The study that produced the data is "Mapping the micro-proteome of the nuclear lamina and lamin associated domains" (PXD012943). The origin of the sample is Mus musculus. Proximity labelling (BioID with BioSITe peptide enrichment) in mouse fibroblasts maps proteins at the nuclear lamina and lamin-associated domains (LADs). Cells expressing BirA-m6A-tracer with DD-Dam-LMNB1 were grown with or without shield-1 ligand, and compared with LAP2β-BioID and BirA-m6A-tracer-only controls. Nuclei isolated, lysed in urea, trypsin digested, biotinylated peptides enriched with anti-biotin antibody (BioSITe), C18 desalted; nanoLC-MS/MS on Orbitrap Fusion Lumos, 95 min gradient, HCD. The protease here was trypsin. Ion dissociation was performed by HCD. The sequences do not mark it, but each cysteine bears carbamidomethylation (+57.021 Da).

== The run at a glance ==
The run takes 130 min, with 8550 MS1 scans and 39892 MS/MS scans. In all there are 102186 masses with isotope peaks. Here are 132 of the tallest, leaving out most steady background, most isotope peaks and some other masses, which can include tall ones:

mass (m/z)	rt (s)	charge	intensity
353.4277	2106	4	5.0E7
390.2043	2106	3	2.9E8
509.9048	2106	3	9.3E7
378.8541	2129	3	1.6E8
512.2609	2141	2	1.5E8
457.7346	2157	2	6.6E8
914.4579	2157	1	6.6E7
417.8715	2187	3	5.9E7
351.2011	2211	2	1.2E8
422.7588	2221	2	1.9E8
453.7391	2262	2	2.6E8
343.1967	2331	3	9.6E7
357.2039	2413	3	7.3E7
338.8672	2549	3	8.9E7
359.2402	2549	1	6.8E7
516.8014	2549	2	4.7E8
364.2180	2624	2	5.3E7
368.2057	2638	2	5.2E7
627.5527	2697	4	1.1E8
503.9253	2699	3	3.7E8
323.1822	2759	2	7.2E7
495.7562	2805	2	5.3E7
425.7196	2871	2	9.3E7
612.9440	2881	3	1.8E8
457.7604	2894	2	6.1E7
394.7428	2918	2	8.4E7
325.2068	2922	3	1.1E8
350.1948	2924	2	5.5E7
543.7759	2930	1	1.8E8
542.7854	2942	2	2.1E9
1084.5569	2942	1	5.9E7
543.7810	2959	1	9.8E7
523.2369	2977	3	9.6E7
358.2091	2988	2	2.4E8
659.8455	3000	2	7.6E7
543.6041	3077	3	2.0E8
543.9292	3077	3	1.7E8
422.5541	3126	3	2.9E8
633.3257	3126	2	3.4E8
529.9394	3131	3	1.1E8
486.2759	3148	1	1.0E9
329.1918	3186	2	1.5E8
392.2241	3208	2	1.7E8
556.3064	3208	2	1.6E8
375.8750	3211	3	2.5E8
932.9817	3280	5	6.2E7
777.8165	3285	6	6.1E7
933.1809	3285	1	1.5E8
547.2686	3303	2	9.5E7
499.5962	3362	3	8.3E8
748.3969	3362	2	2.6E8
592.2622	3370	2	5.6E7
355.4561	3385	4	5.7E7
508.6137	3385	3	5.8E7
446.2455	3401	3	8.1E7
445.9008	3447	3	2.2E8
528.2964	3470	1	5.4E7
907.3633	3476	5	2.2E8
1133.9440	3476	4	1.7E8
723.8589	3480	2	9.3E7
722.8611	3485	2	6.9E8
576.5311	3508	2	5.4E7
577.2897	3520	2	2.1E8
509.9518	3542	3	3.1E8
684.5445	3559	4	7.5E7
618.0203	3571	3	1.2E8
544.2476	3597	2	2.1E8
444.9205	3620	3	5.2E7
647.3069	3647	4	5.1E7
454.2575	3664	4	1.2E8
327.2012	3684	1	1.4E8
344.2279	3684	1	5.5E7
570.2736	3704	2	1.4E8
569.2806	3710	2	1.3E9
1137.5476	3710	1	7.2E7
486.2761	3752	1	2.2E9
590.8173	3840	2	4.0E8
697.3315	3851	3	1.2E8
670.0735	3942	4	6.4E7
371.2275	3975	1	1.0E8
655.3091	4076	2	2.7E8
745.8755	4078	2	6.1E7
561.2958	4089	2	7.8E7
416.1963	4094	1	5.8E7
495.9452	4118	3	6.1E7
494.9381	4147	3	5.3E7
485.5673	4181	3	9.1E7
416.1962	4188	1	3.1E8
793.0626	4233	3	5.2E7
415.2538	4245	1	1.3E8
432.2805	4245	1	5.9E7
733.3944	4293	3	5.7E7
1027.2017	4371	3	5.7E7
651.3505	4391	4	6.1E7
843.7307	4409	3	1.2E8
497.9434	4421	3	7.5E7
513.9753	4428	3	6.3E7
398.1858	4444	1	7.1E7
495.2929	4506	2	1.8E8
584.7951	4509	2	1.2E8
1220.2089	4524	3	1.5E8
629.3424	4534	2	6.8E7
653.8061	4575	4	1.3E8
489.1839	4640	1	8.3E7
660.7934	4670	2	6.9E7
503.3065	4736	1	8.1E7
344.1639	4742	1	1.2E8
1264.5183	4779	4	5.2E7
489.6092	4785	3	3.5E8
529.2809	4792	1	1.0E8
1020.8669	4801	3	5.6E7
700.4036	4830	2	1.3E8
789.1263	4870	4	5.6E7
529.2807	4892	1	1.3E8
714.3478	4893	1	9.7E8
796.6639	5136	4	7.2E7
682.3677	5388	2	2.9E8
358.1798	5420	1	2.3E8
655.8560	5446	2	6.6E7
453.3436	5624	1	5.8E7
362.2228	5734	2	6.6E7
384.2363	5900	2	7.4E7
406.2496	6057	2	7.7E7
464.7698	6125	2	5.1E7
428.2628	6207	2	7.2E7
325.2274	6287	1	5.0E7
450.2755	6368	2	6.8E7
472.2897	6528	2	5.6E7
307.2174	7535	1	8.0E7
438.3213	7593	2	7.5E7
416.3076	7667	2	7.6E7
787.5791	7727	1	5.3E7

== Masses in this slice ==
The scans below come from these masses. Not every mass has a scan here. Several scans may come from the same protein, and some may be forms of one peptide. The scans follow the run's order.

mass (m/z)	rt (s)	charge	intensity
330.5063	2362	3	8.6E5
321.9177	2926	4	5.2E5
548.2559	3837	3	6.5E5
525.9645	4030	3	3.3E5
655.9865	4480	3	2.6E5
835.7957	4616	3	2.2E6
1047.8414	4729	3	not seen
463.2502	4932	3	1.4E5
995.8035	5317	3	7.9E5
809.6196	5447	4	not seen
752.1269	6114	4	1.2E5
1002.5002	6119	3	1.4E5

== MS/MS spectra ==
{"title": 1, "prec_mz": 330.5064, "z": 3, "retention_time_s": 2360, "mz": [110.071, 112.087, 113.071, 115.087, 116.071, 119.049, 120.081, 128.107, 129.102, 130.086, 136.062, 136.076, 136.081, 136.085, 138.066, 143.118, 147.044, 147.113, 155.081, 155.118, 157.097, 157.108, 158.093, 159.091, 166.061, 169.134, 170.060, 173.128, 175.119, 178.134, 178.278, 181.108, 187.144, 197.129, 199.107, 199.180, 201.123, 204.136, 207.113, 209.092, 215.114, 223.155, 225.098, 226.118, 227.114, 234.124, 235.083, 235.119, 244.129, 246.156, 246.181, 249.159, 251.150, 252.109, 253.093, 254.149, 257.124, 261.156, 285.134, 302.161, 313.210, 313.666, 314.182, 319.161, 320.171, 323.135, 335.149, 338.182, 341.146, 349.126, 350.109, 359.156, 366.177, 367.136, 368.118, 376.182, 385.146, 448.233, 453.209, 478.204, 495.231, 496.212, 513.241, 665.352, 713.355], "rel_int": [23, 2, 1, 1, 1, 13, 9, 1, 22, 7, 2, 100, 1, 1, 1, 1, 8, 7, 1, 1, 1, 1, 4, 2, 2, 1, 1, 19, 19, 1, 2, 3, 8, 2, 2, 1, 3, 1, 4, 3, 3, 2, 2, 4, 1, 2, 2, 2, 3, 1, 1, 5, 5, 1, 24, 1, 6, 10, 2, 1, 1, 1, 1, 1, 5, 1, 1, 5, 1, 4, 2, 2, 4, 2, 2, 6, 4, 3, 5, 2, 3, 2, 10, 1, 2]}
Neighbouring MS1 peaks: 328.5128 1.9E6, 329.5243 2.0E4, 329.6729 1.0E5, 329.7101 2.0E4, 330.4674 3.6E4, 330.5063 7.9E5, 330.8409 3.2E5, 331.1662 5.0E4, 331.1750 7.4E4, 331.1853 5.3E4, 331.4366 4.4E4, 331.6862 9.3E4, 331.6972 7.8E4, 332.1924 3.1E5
Annotation: 110.071 -> Imm-H; 129.102 -> y(1)-18; 130.086 -> y(1)-17; 136.076 -> Imm-Y; 147.113 -> y(1); 173.128 -> LS-28 internal; 201.123 -> LS internal; 223.155 -> LH-28 internal; 225.098 -> HD-28 internal; 244.129 -> y(2)-17; 249.159 -> a(2); 251.150 -> LH internal; 253.093 -> HD internal; 257.124 -> y(4)^2+; 261.156 -> y(2); 313.666 -> y(5)^2+; 320.171 -> SLH-18 internal; 338.182 -> SLH internal; 359.156 -> y(3)-17; 366.177 -> LHD internal; 367.136 -> HDN internal; 376.182 -> y(3); 453.209 -> SLHD internal; 495.231 -> y(4)-18; 496.212 -> y(4)-17; 513.241 -> y(4); 713.355 -> y(6)
Top candidate: YLSLHDNK 99%
Protein: WD repeat-containing protein 82 (Wdr82, Q8BFQ4)

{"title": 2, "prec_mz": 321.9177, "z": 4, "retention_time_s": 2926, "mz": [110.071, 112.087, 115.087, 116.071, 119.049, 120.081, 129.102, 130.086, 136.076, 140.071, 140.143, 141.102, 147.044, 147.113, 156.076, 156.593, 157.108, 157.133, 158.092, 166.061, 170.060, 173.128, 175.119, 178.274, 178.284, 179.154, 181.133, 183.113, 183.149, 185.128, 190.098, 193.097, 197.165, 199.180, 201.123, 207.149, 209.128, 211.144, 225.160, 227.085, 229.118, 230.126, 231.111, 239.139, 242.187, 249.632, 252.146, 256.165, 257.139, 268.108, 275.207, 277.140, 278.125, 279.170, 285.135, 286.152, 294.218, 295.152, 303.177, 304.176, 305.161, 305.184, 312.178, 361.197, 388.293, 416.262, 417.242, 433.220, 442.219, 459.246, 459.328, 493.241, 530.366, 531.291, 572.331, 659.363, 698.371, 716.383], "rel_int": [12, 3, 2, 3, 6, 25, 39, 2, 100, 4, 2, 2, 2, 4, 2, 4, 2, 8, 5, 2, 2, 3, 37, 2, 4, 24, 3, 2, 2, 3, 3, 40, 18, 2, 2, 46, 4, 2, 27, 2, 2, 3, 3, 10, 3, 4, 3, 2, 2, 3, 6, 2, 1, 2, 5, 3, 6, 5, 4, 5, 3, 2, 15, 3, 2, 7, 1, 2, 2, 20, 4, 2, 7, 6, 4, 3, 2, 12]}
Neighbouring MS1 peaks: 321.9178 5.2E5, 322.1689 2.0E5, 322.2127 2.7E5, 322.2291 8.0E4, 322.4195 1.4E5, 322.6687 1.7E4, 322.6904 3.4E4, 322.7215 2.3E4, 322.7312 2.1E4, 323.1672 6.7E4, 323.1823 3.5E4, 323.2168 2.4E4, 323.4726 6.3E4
Annotation: 110.071 -> Imm-H; 112.087 -> Imm-R-17; 120.081 -> Imm-F; 136.076 -> Imm-Y; 156.593 -> y(2)^2+; 157.108 -> y(1)-18; 158.092 -> y(1)-17; 173.128 -> SI-28 internal; 175.119 -> y(1); 183.113 -> SI-18 internal; 193.097 -> a(2); 201.123 -> SI internal; 230.126 -> y(3)^2+; 257.139 -> FH-28 internal; 285.135 -> FH internal; 295.152 -> y(2)-17; 312.178 -> y(2); 442.219 -> y(3)-17; 459.246 -> y(3); 572.331 -> y(4); 659.363 -> y(5); 698.371 -> y(6)-18; 716.383 -> y(6)
Top candidate: GYGYKGSIFHR 99%
Protein: Peptidyl-prolyl cis-trans isomerase C (Ppic, P30412)

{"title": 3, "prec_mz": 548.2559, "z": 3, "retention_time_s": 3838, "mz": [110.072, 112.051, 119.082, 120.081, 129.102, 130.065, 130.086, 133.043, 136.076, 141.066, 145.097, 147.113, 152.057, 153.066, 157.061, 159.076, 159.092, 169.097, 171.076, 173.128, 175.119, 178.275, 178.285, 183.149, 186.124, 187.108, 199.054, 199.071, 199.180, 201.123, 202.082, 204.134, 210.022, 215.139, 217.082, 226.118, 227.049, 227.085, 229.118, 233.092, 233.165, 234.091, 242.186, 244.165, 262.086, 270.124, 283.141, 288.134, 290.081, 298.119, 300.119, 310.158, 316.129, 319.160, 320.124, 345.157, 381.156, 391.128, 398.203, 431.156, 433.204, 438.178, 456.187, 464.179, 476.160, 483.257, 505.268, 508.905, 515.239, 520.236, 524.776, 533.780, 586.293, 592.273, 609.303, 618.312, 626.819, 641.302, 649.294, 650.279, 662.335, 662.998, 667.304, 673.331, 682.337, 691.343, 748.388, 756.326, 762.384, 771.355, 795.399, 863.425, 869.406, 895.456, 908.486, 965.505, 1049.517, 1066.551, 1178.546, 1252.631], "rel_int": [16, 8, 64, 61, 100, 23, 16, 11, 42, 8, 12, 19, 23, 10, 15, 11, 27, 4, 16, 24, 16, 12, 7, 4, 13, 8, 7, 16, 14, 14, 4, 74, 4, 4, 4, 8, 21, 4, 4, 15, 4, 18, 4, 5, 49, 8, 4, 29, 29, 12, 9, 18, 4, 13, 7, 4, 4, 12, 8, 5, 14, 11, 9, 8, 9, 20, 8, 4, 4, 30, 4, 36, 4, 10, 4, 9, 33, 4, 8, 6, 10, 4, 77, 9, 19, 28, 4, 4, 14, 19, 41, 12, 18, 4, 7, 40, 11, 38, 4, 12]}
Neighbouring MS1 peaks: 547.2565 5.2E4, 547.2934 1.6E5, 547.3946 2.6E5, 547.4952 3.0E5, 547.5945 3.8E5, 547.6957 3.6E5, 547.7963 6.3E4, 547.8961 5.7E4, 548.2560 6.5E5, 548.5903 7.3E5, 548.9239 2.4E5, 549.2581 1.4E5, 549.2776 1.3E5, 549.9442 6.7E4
Annotation: 120.081 -> Imm-F; 129.102 -> y(1)-18; 130.086 -> y(1)-17; 133.043 -> Imm-C(cam); 141.066 -> TG-18 internal; 147.113 -> y(1); 159.076 -> TG internal; 159.092 -> Imm-W; 186.124 -> y(2)-18; 187.108 -> y(2)-17; 202.082 -> SN internal; 204.134 -> y(2); 234.091 -> a(2); 242.186 -> LK internal; 262.086 -> b(2); 270.124 -> WT-18 internal; 288.134 -> WT internal; 290.081 -> CE internal; 298.119 -> EW-18 internal; 316.129 -> EW internal; 319.160 -> y(3); 345.157 -> WTG internal; 391.128 -> b(3); 398.203 -> y(7)^2+; 433.204 -> y(4); 464.179 -> FSND internal; 476.160 -> CEW internal; 483.257 -> y(9)^2+; 520.236 -> y(5); 524.776 -> y(10)-18^2+; 533.780 -> y(10)^2+; 618.312 -> y(11)-17^2+; 626.819 -> y(11)^2+; 649.294 -> y(6)-18; 650.279 -> y(6)-17; 667.304 -> y(6); 682.337 -> y(12)-18^2+; 691.343 -> y(12)^2+; 771.355 -> y(13)^2+; 795.399 -> y(7); 908.486 -> y(8); 965.505 -> y(9); 1049.517 -> y(10)-17; 1066.551 -> y(10); 1252.631 -> y(11)
Top candidate: TCEWTGLKFSNDGK 99%
Protein: WD repeat-containing protein 82 (Wdr82, Q8BFQ4)

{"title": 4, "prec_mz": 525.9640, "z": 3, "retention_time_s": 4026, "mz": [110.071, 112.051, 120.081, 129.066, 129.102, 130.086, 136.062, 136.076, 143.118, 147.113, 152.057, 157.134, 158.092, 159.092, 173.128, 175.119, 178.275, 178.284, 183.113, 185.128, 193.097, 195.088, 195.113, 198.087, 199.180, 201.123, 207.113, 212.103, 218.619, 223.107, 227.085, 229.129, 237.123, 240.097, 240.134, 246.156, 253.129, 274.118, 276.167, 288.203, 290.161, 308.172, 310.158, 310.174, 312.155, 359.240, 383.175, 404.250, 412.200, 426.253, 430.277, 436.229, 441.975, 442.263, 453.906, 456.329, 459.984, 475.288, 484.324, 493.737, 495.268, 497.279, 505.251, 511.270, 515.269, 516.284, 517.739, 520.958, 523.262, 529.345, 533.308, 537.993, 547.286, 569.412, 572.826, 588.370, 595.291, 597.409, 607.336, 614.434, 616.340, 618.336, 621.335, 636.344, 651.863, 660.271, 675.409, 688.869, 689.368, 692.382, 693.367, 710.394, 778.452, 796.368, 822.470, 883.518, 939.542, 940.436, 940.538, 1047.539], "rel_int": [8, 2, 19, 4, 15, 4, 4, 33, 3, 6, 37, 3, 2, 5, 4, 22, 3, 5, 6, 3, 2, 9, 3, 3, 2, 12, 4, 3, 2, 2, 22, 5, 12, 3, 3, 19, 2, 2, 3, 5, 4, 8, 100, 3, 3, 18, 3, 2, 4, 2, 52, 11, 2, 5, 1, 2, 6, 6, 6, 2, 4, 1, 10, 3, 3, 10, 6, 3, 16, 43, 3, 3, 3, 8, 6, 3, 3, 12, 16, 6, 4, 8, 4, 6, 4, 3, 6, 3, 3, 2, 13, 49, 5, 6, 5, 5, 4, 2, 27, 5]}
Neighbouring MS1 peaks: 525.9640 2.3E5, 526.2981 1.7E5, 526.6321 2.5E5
Annotation: 110.071 -> Imm-H; 157.134 -> AI-28 internal; 158.092 -> y(1)-17; 173.128 -> SL-28 internal; 175.119 -> y(1); 183.113 -> SL-18 internal; 185.128 -> AI internal; 195.088 -> b(2); 201.123 -> SL internal; 218.619 -> b(4)^2+; 229.129 -> y(2)-17; 246.156 -> y(2); 253.129 -> b(5)-18^2+; 290.161 -> b(3)-18; 308.172 -> b(3); 359.240 -> y(3); 412.200 -> GK(bio) internal; 430.277 -> y(4); 436.229 -> b(4); 442.263 -> y(6)^2+; 495.268 -> a(5); 505.251 -> b(5)-18; 511.270 -> GK(bio)V internal; 515.269 -> b(8)-18^2+; 523.262 -> b(5); 529.345 -> y(5); 618.336 -> b(6)-18; 636.344 -> b(6); 692.382 -> b(12)-18^2+; 693.367 -> b(7); 883.518 -> y(6); 940.538 -> y(7); 1047.539 -> b(8)
Top candidate: HGLQSLGK(bio)VAIAR 90%
Protein: Protein PRRC2A (Prrc2a, Q7TSC1)

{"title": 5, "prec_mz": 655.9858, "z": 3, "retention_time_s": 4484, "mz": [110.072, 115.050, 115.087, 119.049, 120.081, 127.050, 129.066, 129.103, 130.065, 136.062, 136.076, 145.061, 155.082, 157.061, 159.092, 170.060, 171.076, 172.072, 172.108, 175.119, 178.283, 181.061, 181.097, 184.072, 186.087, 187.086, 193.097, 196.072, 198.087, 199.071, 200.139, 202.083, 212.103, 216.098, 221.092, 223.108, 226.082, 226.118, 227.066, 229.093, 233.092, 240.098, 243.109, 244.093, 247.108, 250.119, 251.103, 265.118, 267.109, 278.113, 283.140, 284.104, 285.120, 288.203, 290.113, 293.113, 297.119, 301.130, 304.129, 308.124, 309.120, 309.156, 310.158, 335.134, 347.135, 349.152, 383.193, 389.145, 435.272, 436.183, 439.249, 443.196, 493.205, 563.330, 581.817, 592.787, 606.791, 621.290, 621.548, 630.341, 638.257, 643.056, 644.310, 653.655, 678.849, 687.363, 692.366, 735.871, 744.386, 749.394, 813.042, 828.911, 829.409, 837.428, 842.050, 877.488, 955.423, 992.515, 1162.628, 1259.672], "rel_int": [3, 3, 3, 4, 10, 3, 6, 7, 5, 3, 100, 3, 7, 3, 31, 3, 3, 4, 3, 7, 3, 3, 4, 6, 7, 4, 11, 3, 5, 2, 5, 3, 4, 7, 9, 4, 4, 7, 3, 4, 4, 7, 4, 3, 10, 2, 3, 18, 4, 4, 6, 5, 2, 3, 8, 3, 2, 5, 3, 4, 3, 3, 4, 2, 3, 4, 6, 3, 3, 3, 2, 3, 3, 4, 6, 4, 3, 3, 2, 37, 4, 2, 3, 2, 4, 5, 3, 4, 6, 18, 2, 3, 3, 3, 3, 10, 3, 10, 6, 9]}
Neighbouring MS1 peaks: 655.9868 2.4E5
Annotation: 120.081 -> Imm-F; 136.076 -> Imm-Y; 155.082 -> PG internal; 159.092 -> Imm-W; 175.119 -> y(1); 212.103 -> NP internal; 229.093 -> NN internal; 265.118 -> a(2); 288.203 -> y(2); 293.113 -> b(2); 301.130 -> WN internal; 383.193 -> PGLD internal; 435.272 -> y(3); 439.249 -> y(7)^2+; 563.330 -> y(4); 581.817 -> y(10)^2+; 630.341 -> y(11)^2+; 678.849 -> y(12)-17^2+; 687.363 -> y(12)^2+; 692.366 -> y(5); 735.871 -> y(13)-17^2+; 744.386 -> y(13)^2+; 749.394 -> y(6); 828.911 -> y(14)-17^2+; 829.409 -> y(14)-17^2+ iso1; 837.428 -> y(14)^2+; 877.488 -> y(7); 992.515 -> y(8); 1162.628 -> y(10); 1259.672 -> y(11)
Top candidate: EYWNNPGLDKGEQFLR 99%
Protein: Protein KRI1 homolog (Kri1, F6WIU1)

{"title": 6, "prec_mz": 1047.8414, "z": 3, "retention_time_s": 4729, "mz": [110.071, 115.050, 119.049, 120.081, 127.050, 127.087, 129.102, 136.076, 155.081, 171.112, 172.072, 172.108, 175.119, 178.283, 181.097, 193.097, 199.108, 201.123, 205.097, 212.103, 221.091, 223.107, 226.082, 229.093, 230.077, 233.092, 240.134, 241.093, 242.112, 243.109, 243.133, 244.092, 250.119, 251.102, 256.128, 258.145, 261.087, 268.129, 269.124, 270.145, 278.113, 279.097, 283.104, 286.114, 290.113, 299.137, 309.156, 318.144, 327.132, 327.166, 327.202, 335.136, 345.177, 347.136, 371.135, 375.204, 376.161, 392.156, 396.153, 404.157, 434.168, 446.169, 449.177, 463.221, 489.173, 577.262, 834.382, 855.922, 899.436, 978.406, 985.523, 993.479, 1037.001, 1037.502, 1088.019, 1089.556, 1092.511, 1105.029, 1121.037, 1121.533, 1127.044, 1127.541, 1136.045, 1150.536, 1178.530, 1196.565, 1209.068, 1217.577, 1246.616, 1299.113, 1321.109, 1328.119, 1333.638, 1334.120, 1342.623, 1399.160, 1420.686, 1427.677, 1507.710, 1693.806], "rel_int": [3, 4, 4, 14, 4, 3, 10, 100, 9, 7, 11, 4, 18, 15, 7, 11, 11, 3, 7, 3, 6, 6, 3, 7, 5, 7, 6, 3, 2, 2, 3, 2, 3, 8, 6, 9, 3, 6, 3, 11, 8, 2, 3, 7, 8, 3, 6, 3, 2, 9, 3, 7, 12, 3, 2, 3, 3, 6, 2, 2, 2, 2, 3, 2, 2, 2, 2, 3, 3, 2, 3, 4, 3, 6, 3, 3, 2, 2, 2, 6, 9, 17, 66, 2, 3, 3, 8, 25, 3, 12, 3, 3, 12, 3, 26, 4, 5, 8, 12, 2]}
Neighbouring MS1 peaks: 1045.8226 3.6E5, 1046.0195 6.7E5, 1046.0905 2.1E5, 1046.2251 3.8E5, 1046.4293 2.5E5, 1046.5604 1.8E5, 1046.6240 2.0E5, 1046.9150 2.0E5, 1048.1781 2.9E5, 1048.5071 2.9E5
Annotation: 136.076 -> Imm-Y; 171.112 -> LG internal; 175.119 -> y(1); 181.097 -> PT-18 internal; 199.108 -> PT internal; 201.123 -> SL internal; 223.107 -> SY-28 internal; 233.092 -> SY-18 internal; 240.134 -> SLG-18 internal; 251.102 -> SY internal; 258.145 -> SLG internal; 270.145 -> b(3)-18; 299.137 -> YY-28 internal; 327.132 -> YY internal; 327.166 -> b(4)-18; 345.177 -> b(4); 855.922 -> y(16)^2+; 899.436 -> y(17)^2+; 985.523 -> y(8)-17; 993.479 -> y(19)^2+; 1037.001 -> y(20)^2+; 1037.502 -> y(20)^2+ iso1; 1127.044 -> y(22)-18^2+; 1127.541 -> y(22)-17^2+; 1136.045 -> y(22)^2+; 1209.068 -> y(23)-17^2+; 1217.577 -> y(23)^2+; 1246.616 -> y(11)-17; 1299.113 -> y(24)^2+; 1333.638 -> y(12)-17; 1334.120 -> y(25)-17^2+; 1342.623 -> y(25)^2+; 1399.160 -> y(26)^2+; 1420.686 -> y(13)-17; 1427.677 -> y(27)^2+; 1507.710 -> y(14)-17; 1693.806 -> y(16)-17
Top candidate: SSLGLSYYPTSSTSSVSSSSSSPSSWLTRR 90%
Protein: Emerin (Emd, O08579)

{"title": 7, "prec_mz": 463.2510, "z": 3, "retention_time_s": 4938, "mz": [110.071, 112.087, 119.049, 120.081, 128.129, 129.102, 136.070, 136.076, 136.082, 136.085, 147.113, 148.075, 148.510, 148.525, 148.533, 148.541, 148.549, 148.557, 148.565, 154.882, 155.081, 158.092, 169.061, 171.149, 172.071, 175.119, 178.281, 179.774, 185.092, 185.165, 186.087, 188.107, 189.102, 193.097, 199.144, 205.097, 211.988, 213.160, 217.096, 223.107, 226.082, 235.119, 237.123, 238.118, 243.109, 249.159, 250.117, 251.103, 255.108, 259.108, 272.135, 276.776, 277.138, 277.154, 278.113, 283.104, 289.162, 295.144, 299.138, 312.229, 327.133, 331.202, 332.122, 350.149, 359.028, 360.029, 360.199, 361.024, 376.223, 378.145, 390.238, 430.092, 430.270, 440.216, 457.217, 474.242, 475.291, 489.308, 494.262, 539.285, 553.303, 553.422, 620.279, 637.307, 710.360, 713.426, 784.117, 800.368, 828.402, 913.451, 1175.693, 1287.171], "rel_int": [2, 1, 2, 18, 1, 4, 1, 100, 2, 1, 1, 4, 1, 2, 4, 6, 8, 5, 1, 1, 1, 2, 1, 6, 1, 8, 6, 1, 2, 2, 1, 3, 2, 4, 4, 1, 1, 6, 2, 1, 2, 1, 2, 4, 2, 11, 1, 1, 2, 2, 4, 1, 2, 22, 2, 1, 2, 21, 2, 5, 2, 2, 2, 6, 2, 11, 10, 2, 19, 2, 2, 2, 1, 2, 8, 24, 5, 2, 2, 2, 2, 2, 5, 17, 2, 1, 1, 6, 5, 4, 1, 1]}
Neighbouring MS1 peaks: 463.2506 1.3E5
Annotation: 112.087 -> Imm-R-17; 136.076 -> Imm-Y; 158.092 -> y(1)-17; 171.149 -> VV-28 internal; 175.119 -> y(1); 185.165 -> LV-28 internal; 186.087 -> NA internal; 199.144 -> VV internal; 213.160 -> LV internal; 249.159 -> a(2); 250.117 -> YN-28 internal; 272.135 -> y(2)-17; 277.154 -> b(2); 278.113 -> YN internal; 289.162 -> y(2); 299.138 -> YY-28 internal; 312.229 -> LVV internal; 327.133 -> YY internal; 360.199 -> y(3); 376.223 -> b(3); 440.216 -> LYY internal; 457.217 -> y(4)-17; 474.242 -> y(4); 475.291 -> b(4); 539.285 -> VLYY internal; 620.279 -> y(5)-17; 637.307 -> y(5); 800.368 -> y(6); 913.451 -> y(7)
Top candidate: YLVVLYYNANR 99%
Protein: Splicing factor 3B subunit 6 (Sf3b6, P59708)

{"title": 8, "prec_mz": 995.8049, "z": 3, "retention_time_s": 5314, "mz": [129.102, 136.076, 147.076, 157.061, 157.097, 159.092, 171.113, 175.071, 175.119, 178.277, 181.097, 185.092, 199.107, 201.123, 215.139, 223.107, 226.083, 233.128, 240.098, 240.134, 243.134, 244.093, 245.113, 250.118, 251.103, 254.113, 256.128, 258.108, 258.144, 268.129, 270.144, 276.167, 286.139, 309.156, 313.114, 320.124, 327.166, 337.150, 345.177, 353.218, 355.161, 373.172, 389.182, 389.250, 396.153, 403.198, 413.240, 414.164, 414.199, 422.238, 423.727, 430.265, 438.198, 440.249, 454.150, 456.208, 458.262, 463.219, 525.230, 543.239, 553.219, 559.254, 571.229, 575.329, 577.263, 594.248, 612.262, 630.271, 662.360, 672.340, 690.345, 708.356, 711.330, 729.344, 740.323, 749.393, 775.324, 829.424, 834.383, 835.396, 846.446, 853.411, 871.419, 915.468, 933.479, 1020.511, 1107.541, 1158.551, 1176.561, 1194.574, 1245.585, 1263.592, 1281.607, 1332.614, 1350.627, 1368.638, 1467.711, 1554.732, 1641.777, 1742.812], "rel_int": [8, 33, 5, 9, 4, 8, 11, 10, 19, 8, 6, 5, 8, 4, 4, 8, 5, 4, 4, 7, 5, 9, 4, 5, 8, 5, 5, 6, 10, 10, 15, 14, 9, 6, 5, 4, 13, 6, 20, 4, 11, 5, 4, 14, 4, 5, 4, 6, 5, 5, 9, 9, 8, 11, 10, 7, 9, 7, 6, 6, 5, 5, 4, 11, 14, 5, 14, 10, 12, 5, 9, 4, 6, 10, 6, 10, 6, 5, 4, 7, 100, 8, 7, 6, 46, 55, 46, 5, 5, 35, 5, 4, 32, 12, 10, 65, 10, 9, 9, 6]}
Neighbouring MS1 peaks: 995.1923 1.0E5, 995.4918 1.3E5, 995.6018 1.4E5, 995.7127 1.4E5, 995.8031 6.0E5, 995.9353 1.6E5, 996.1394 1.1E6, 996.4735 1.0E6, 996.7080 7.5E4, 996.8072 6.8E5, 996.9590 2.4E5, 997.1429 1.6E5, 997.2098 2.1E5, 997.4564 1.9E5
Annotation: 136.076 -> Imm-Y; 147.076 -> a(2); 157.061 -> b(2)-18; 157.097 -> SP-28 internal; 159.092 -> Imm-W; 171.113 -> LG internal; 175.071 -> b(2); 175.119 -> y(1); 181.097 -> PT-18 internal; 185.092 -> SP internal; 199.107 -> PT internal; 201.123 -> SL internal; 215.139 -> LT internal; 223.107 -> SY-28 internal; 240.134 -> SLG-18 internal; 251.103 -> SY internal; 258.144 -> SLG internal; 268.129 -> PTS-18 internal; 270.144 -> b(3)-18; 276.167 -> y(2); 286.139 -> PTS internal; 327.166 -> b(4)-18; 345.177 -> b(4); 373.172 -> PTSS internal; 389.250 -> y(3); 396.153 -> SYY-18 internal; 414.164 -> SYY internal; 423.727 -> y(7)^2+; 430.265 -> a(5); 440.249 -> b(5)-18; 458.262 -> b(5); 575.329 -> y(4); 662.360 -> y(5); 690.345 -> b(7)-18; 708.356 -> b(7); 749.393 -> y(6); 829.424 -> y(7)-17; 846.446 -> y(7); 853.411 -> b(8)-18; 871.419 -> b(8); 915.468 -> y(8)-18; 933.479 -> y(8); 1020.511 -> y(9); 1107.541 -> y(10); 1176.561 -> y(11)-18; 1194.574 -> y(11); 1263.592 -> y(12)-18; 1281.607 -> y(12); 1350.627 -> y(13)-18; 1368.638 -> y(13); 1467.711 -> y(14); 1554.732 -> y(15); 1641.777 -> y(16); 1742.812 -> y(17)
Top candidate: SSLGLSYYPTSSTSSVSSSSSSPSSWLTR 99%
Protein: Emerin (Emd, O08579)

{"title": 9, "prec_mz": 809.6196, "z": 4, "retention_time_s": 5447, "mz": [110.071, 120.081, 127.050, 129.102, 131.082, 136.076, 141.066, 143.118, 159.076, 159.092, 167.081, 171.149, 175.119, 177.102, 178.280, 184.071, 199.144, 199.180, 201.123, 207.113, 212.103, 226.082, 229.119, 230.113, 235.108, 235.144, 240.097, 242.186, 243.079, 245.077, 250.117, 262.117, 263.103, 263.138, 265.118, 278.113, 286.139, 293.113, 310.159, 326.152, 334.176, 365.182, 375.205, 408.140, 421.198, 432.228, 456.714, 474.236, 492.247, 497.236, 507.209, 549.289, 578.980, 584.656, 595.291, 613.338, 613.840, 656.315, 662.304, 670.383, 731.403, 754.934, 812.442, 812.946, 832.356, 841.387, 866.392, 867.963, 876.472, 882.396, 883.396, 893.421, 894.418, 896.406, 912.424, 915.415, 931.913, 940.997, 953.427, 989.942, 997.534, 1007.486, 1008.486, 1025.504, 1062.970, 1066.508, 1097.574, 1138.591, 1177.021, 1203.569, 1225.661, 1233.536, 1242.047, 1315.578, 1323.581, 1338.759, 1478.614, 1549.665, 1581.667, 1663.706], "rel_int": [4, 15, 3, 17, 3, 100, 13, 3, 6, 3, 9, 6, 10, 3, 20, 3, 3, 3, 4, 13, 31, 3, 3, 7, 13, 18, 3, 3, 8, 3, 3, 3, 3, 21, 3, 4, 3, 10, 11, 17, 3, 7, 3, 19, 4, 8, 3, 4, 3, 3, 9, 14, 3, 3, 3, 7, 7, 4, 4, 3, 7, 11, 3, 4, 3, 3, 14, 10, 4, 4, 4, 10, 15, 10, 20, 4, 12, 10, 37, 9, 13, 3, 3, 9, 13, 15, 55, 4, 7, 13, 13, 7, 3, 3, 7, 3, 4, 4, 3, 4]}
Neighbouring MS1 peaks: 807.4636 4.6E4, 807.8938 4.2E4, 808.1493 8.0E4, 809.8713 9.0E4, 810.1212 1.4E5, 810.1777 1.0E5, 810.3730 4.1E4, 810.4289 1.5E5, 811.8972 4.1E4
Annotation: 110.071 -> Imm-H; 120.081 -> Imm-F; 131.082 -> a(2); 136.076 -> Imm-Y; 141.066 -> b(2)-18; 159.076 -> b(2); 175.119 -> y(1); 212.103 -> b(3)-18; 230.113 -> b(3); 334.176 -> AYV internal; 408.140 -> YED internal; 474.236 -> b(5)-18; 492.247 -> b(5); 507.209 -> VYED internal; 662.304 -> y(5); 832.356 -> y(14)^2+; 866.392 -> y(7); 882.396 -> y(22)^3+; 896.406 -> y(15)^2+; 915.415 -> y(23)^3+; 953.427 -> y(8); 1062.970 -> y(18)^2+; 1066.508 -> y(9); 1177.021 -> y(20)^2+; 1203.569 -> y(10); 1478.614 -> y(12); 1549.665 -> y(13); 1663.706 -> y(14)
Top candidate: GTAYVVYEDIFDAKNACDHLSGFNVCNR 99%
Protein: Splicing factor 3B subunit 6 (Sf3b6, P59708)

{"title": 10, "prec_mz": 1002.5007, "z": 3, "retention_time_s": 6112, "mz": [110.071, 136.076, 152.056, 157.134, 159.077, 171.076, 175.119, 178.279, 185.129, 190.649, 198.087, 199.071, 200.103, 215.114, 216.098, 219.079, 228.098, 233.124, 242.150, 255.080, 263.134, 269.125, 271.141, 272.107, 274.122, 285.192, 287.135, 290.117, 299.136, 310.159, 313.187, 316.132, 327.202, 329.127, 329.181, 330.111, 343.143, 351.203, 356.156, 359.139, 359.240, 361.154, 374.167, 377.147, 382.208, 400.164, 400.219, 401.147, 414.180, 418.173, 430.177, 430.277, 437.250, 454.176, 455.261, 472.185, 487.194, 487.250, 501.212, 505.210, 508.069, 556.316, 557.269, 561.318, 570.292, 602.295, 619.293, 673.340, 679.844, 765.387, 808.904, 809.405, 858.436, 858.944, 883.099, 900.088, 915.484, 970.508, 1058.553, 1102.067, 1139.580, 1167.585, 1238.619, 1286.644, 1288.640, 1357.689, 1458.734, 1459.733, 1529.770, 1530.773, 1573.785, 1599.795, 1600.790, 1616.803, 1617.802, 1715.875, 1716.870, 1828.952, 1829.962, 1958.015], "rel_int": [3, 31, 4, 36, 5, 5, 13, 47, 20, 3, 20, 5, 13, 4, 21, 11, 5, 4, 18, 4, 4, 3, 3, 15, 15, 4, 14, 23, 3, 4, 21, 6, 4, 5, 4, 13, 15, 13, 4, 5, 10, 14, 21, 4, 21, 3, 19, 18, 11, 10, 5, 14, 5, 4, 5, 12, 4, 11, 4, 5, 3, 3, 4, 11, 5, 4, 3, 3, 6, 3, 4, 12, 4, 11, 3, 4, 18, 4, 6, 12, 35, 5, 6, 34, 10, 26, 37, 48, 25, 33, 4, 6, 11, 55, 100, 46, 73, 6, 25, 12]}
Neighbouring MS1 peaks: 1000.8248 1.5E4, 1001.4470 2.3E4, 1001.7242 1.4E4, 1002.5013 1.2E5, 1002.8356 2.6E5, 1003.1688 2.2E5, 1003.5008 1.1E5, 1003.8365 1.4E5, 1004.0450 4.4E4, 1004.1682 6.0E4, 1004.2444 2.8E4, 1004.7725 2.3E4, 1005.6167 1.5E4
Annotation: 110.071 -> Imm-H; 157.134 -> a(2); 175.119 -> y(1); 185.129 -> b(2); 269.125 -> SAQ-18 internal; 272.107 -> SMA-18 internal; 274.122 -> MAA internal; 285.192 -> a(3); 287.135 -> SAQ internal; 290.117 -> SMA internal; 313.187 -> b(3); 329.181 -> LQS internal; 359.240 -> y(3); 361.154 -> SMAA internal; 374.167 -> SSAQ internal; 377.147 -> AMSS internal; 382.208 -> b(4)-18; 400.219 -> b(4); 418.173 -> QSMA internal; 430.277 -> y(4); 561.318 -> y(5); 570.292 -> y(8)^2+; 602.295 -> b(6); 673.340 -> b(7); 765.387 -> y(12)^2+; 808.904 -> y(13)^2+; 858.436 -> y(14)^2+; 915.484 -> y(6); 1139.580 -> y(8); 1286.644 -> y(9); 1357.689 -> y(10); 1458.734 -> y(11); 1459.733 -> y(11) iso1; 1529.770 -> y(12); 1530.773 -> y(12) iso1; 1616.803 -> y(13); 1617.802 -> y(13) iso1; 1715.875 -> y(14); 1716.870 -> y(14) iso1; 1828.952 -> y(15)
Top candidate: ALQSMAAMSSAQIVSATAFHSK(bio)MALAR 90%
Protein: Transcriptional enhancer factor TEF-3 (Tead4, Q62296)

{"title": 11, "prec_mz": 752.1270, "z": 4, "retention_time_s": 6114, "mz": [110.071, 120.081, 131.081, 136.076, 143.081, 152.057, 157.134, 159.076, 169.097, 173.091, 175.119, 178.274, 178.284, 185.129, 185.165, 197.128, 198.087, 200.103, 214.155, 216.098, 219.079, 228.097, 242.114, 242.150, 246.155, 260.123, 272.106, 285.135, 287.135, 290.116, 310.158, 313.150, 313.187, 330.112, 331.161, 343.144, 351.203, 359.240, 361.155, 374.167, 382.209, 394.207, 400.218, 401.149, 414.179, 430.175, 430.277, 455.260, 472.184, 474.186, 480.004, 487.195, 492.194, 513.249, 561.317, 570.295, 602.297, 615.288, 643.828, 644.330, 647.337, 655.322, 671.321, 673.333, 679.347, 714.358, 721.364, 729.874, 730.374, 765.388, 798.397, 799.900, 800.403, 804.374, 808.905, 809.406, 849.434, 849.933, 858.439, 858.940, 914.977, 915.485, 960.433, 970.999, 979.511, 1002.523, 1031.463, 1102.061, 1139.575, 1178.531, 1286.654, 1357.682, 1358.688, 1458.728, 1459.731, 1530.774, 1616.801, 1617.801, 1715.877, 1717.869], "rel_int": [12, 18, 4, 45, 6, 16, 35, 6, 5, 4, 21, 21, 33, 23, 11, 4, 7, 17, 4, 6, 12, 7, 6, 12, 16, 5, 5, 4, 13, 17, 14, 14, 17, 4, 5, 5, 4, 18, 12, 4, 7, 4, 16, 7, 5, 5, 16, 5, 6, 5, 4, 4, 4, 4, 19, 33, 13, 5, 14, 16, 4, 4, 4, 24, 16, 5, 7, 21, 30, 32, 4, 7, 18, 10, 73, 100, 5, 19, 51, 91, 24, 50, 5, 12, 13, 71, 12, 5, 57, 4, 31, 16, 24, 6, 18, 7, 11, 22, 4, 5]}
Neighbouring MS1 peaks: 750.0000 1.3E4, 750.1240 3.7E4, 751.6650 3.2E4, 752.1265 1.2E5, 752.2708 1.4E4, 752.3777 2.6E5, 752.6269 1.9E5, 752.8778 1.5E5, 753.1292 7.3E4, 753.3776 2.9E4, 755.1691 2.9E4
The same neutral mass as scan 10, at another charge and at about the same time. Shared peaks include that scan's y(9), y(10), y(11), y(12)^2+, y(13), y(13)^2+, y(14) and y(14)^2+.
Annotation: 110.071 -> Imm-H; 120.081 -> Imm-F; 131.081 -> SA-28 internal; 143.081 -> AA internal; 157.134 -> a(2); 159.076 -> SA internal; 173.091 -> AT internal; 175.119 -> y(1); 185.129 -> b(2); 198.087 -> QS-18 internal; 200.103 -> AQ internal; 214.155 -> LQ-28 internal; 216.098 -> QS internal; 219.079 -> SM internal; 242.114 -> SAT-18 internal; 242.150 -> LQ internal; 246.155 -> y(2); 260.123 -> SAT internal; 272.106 -> SMA-18 internal; 285.135 -> FH internal; 287.135 -> SAQ internal; 290.116 -> SMA internal; 313.187 -> b(3); 331.161 -> SATA internal; 359.240 -> y(3); 361.155 -> SMAA internal; 374.167 -> SSAQ internal; 382.209 -> b(4)-18; 400.218 -> b(4); 430.277 -> y(4); 513.249 -> b(5)-18; 561.317 -> y(5); 570.295 -> y(8)^2+; 602.297 -> b(6); 643.828 -> y(9)^2+; 644.330 -> y(9)^2+ iso1; 655.322 -> b(7)-18; 673.333 -> b(7); 679.347 -> y(10)^2+; 721.364 -> y(11)-17^2+; 729.874 -> y(11)^2+; 730.374 -> y(11)^2+ iso1; 765.388 -> y(12)^2+; 799.900 -> y(13)-18^2+; 804.374 -> b(8); 808.905 -> y(13)^2+; 809.406 -> y(13)^2+ iso1; 849.434 -> y(14)-18^2+; 849.933 -> y(14)-17^2+; 858.439 -> y(14)^2+; 858.940 -> y(14)^2+ iso1; 914.977 -> y(15)^2+; 915.485 -> y(6); 960.433 -> b(10)-18; 1002.523 -> y(7); 1031.463 -> b(11)-18; 1139.575 -> y(8); 1286.654 -> y(9); 1357.682 -> y(10); 1358.688 -> y(10) iso1; 1458.728 -> y(11); 1616.801 -> y(13); 1715.877 -> y(14)
Top candidate: ALQSMAAMSSAQIVSATAFHSK(bio)MALAR 90%
Protein: Transcriptional enhancer factor TEF-3 (Tead4, Q62296)

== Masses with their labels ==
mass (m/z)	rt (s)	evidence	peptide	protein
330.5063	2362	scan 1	YLSLHDNK	Wdr82
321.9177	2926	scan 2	GYGYKGSIFHR	Ppic
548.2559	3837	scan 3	TCEWTGLKFSNDGK	Wdr82
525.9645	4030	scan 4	HGLQSLGK(bio)VAIAR	Prrc2a
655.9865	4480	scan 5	EYWNNPGLDKGEQFLR	Kri1
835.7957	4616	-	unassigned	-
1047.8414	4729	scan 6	SSLGLSYYPTSSTSSVSSSSSSPSSWLTRR	Emd
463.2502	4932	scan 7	YLVVLYYNANR	Sf3b6
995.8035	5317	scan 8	SSLGLSYYPTSSTSSVSSSSSSPSSWLTR	Emd
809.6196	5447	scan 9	GTAYVVYEDIFDAKNACDHLSGFNVCNR	Sf3b6
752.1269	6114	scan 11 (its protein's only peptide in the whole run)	ALQSMAAMSSAQIVSATAFHSK(bio)MALAR	Tead4 (rests on one peptide)
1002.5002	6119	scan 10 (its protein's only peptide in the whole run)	ALQSMAAMSSAQIVSATAFHSK(bio)MALAR	Tead4 (rests on one peptide)

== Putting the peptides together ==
- Scans 1 and 3: 2 peptides of WD repeat-containing protein 82 (Wdr82, Q8BFQ4). These scans cover residues 91-98 and 194-207 of its 313 residues.
- Scans 6 and 8: 2 peptides of Emerin (Emd, O08579). These scans cover residues 176-205 of its 259 residues.
- Scans 7 and 9: 2 peptides of Splicing factor 3B subunit 6 (Sf3b6, P59708). These scans cover residues 58-96 of its 125 residues.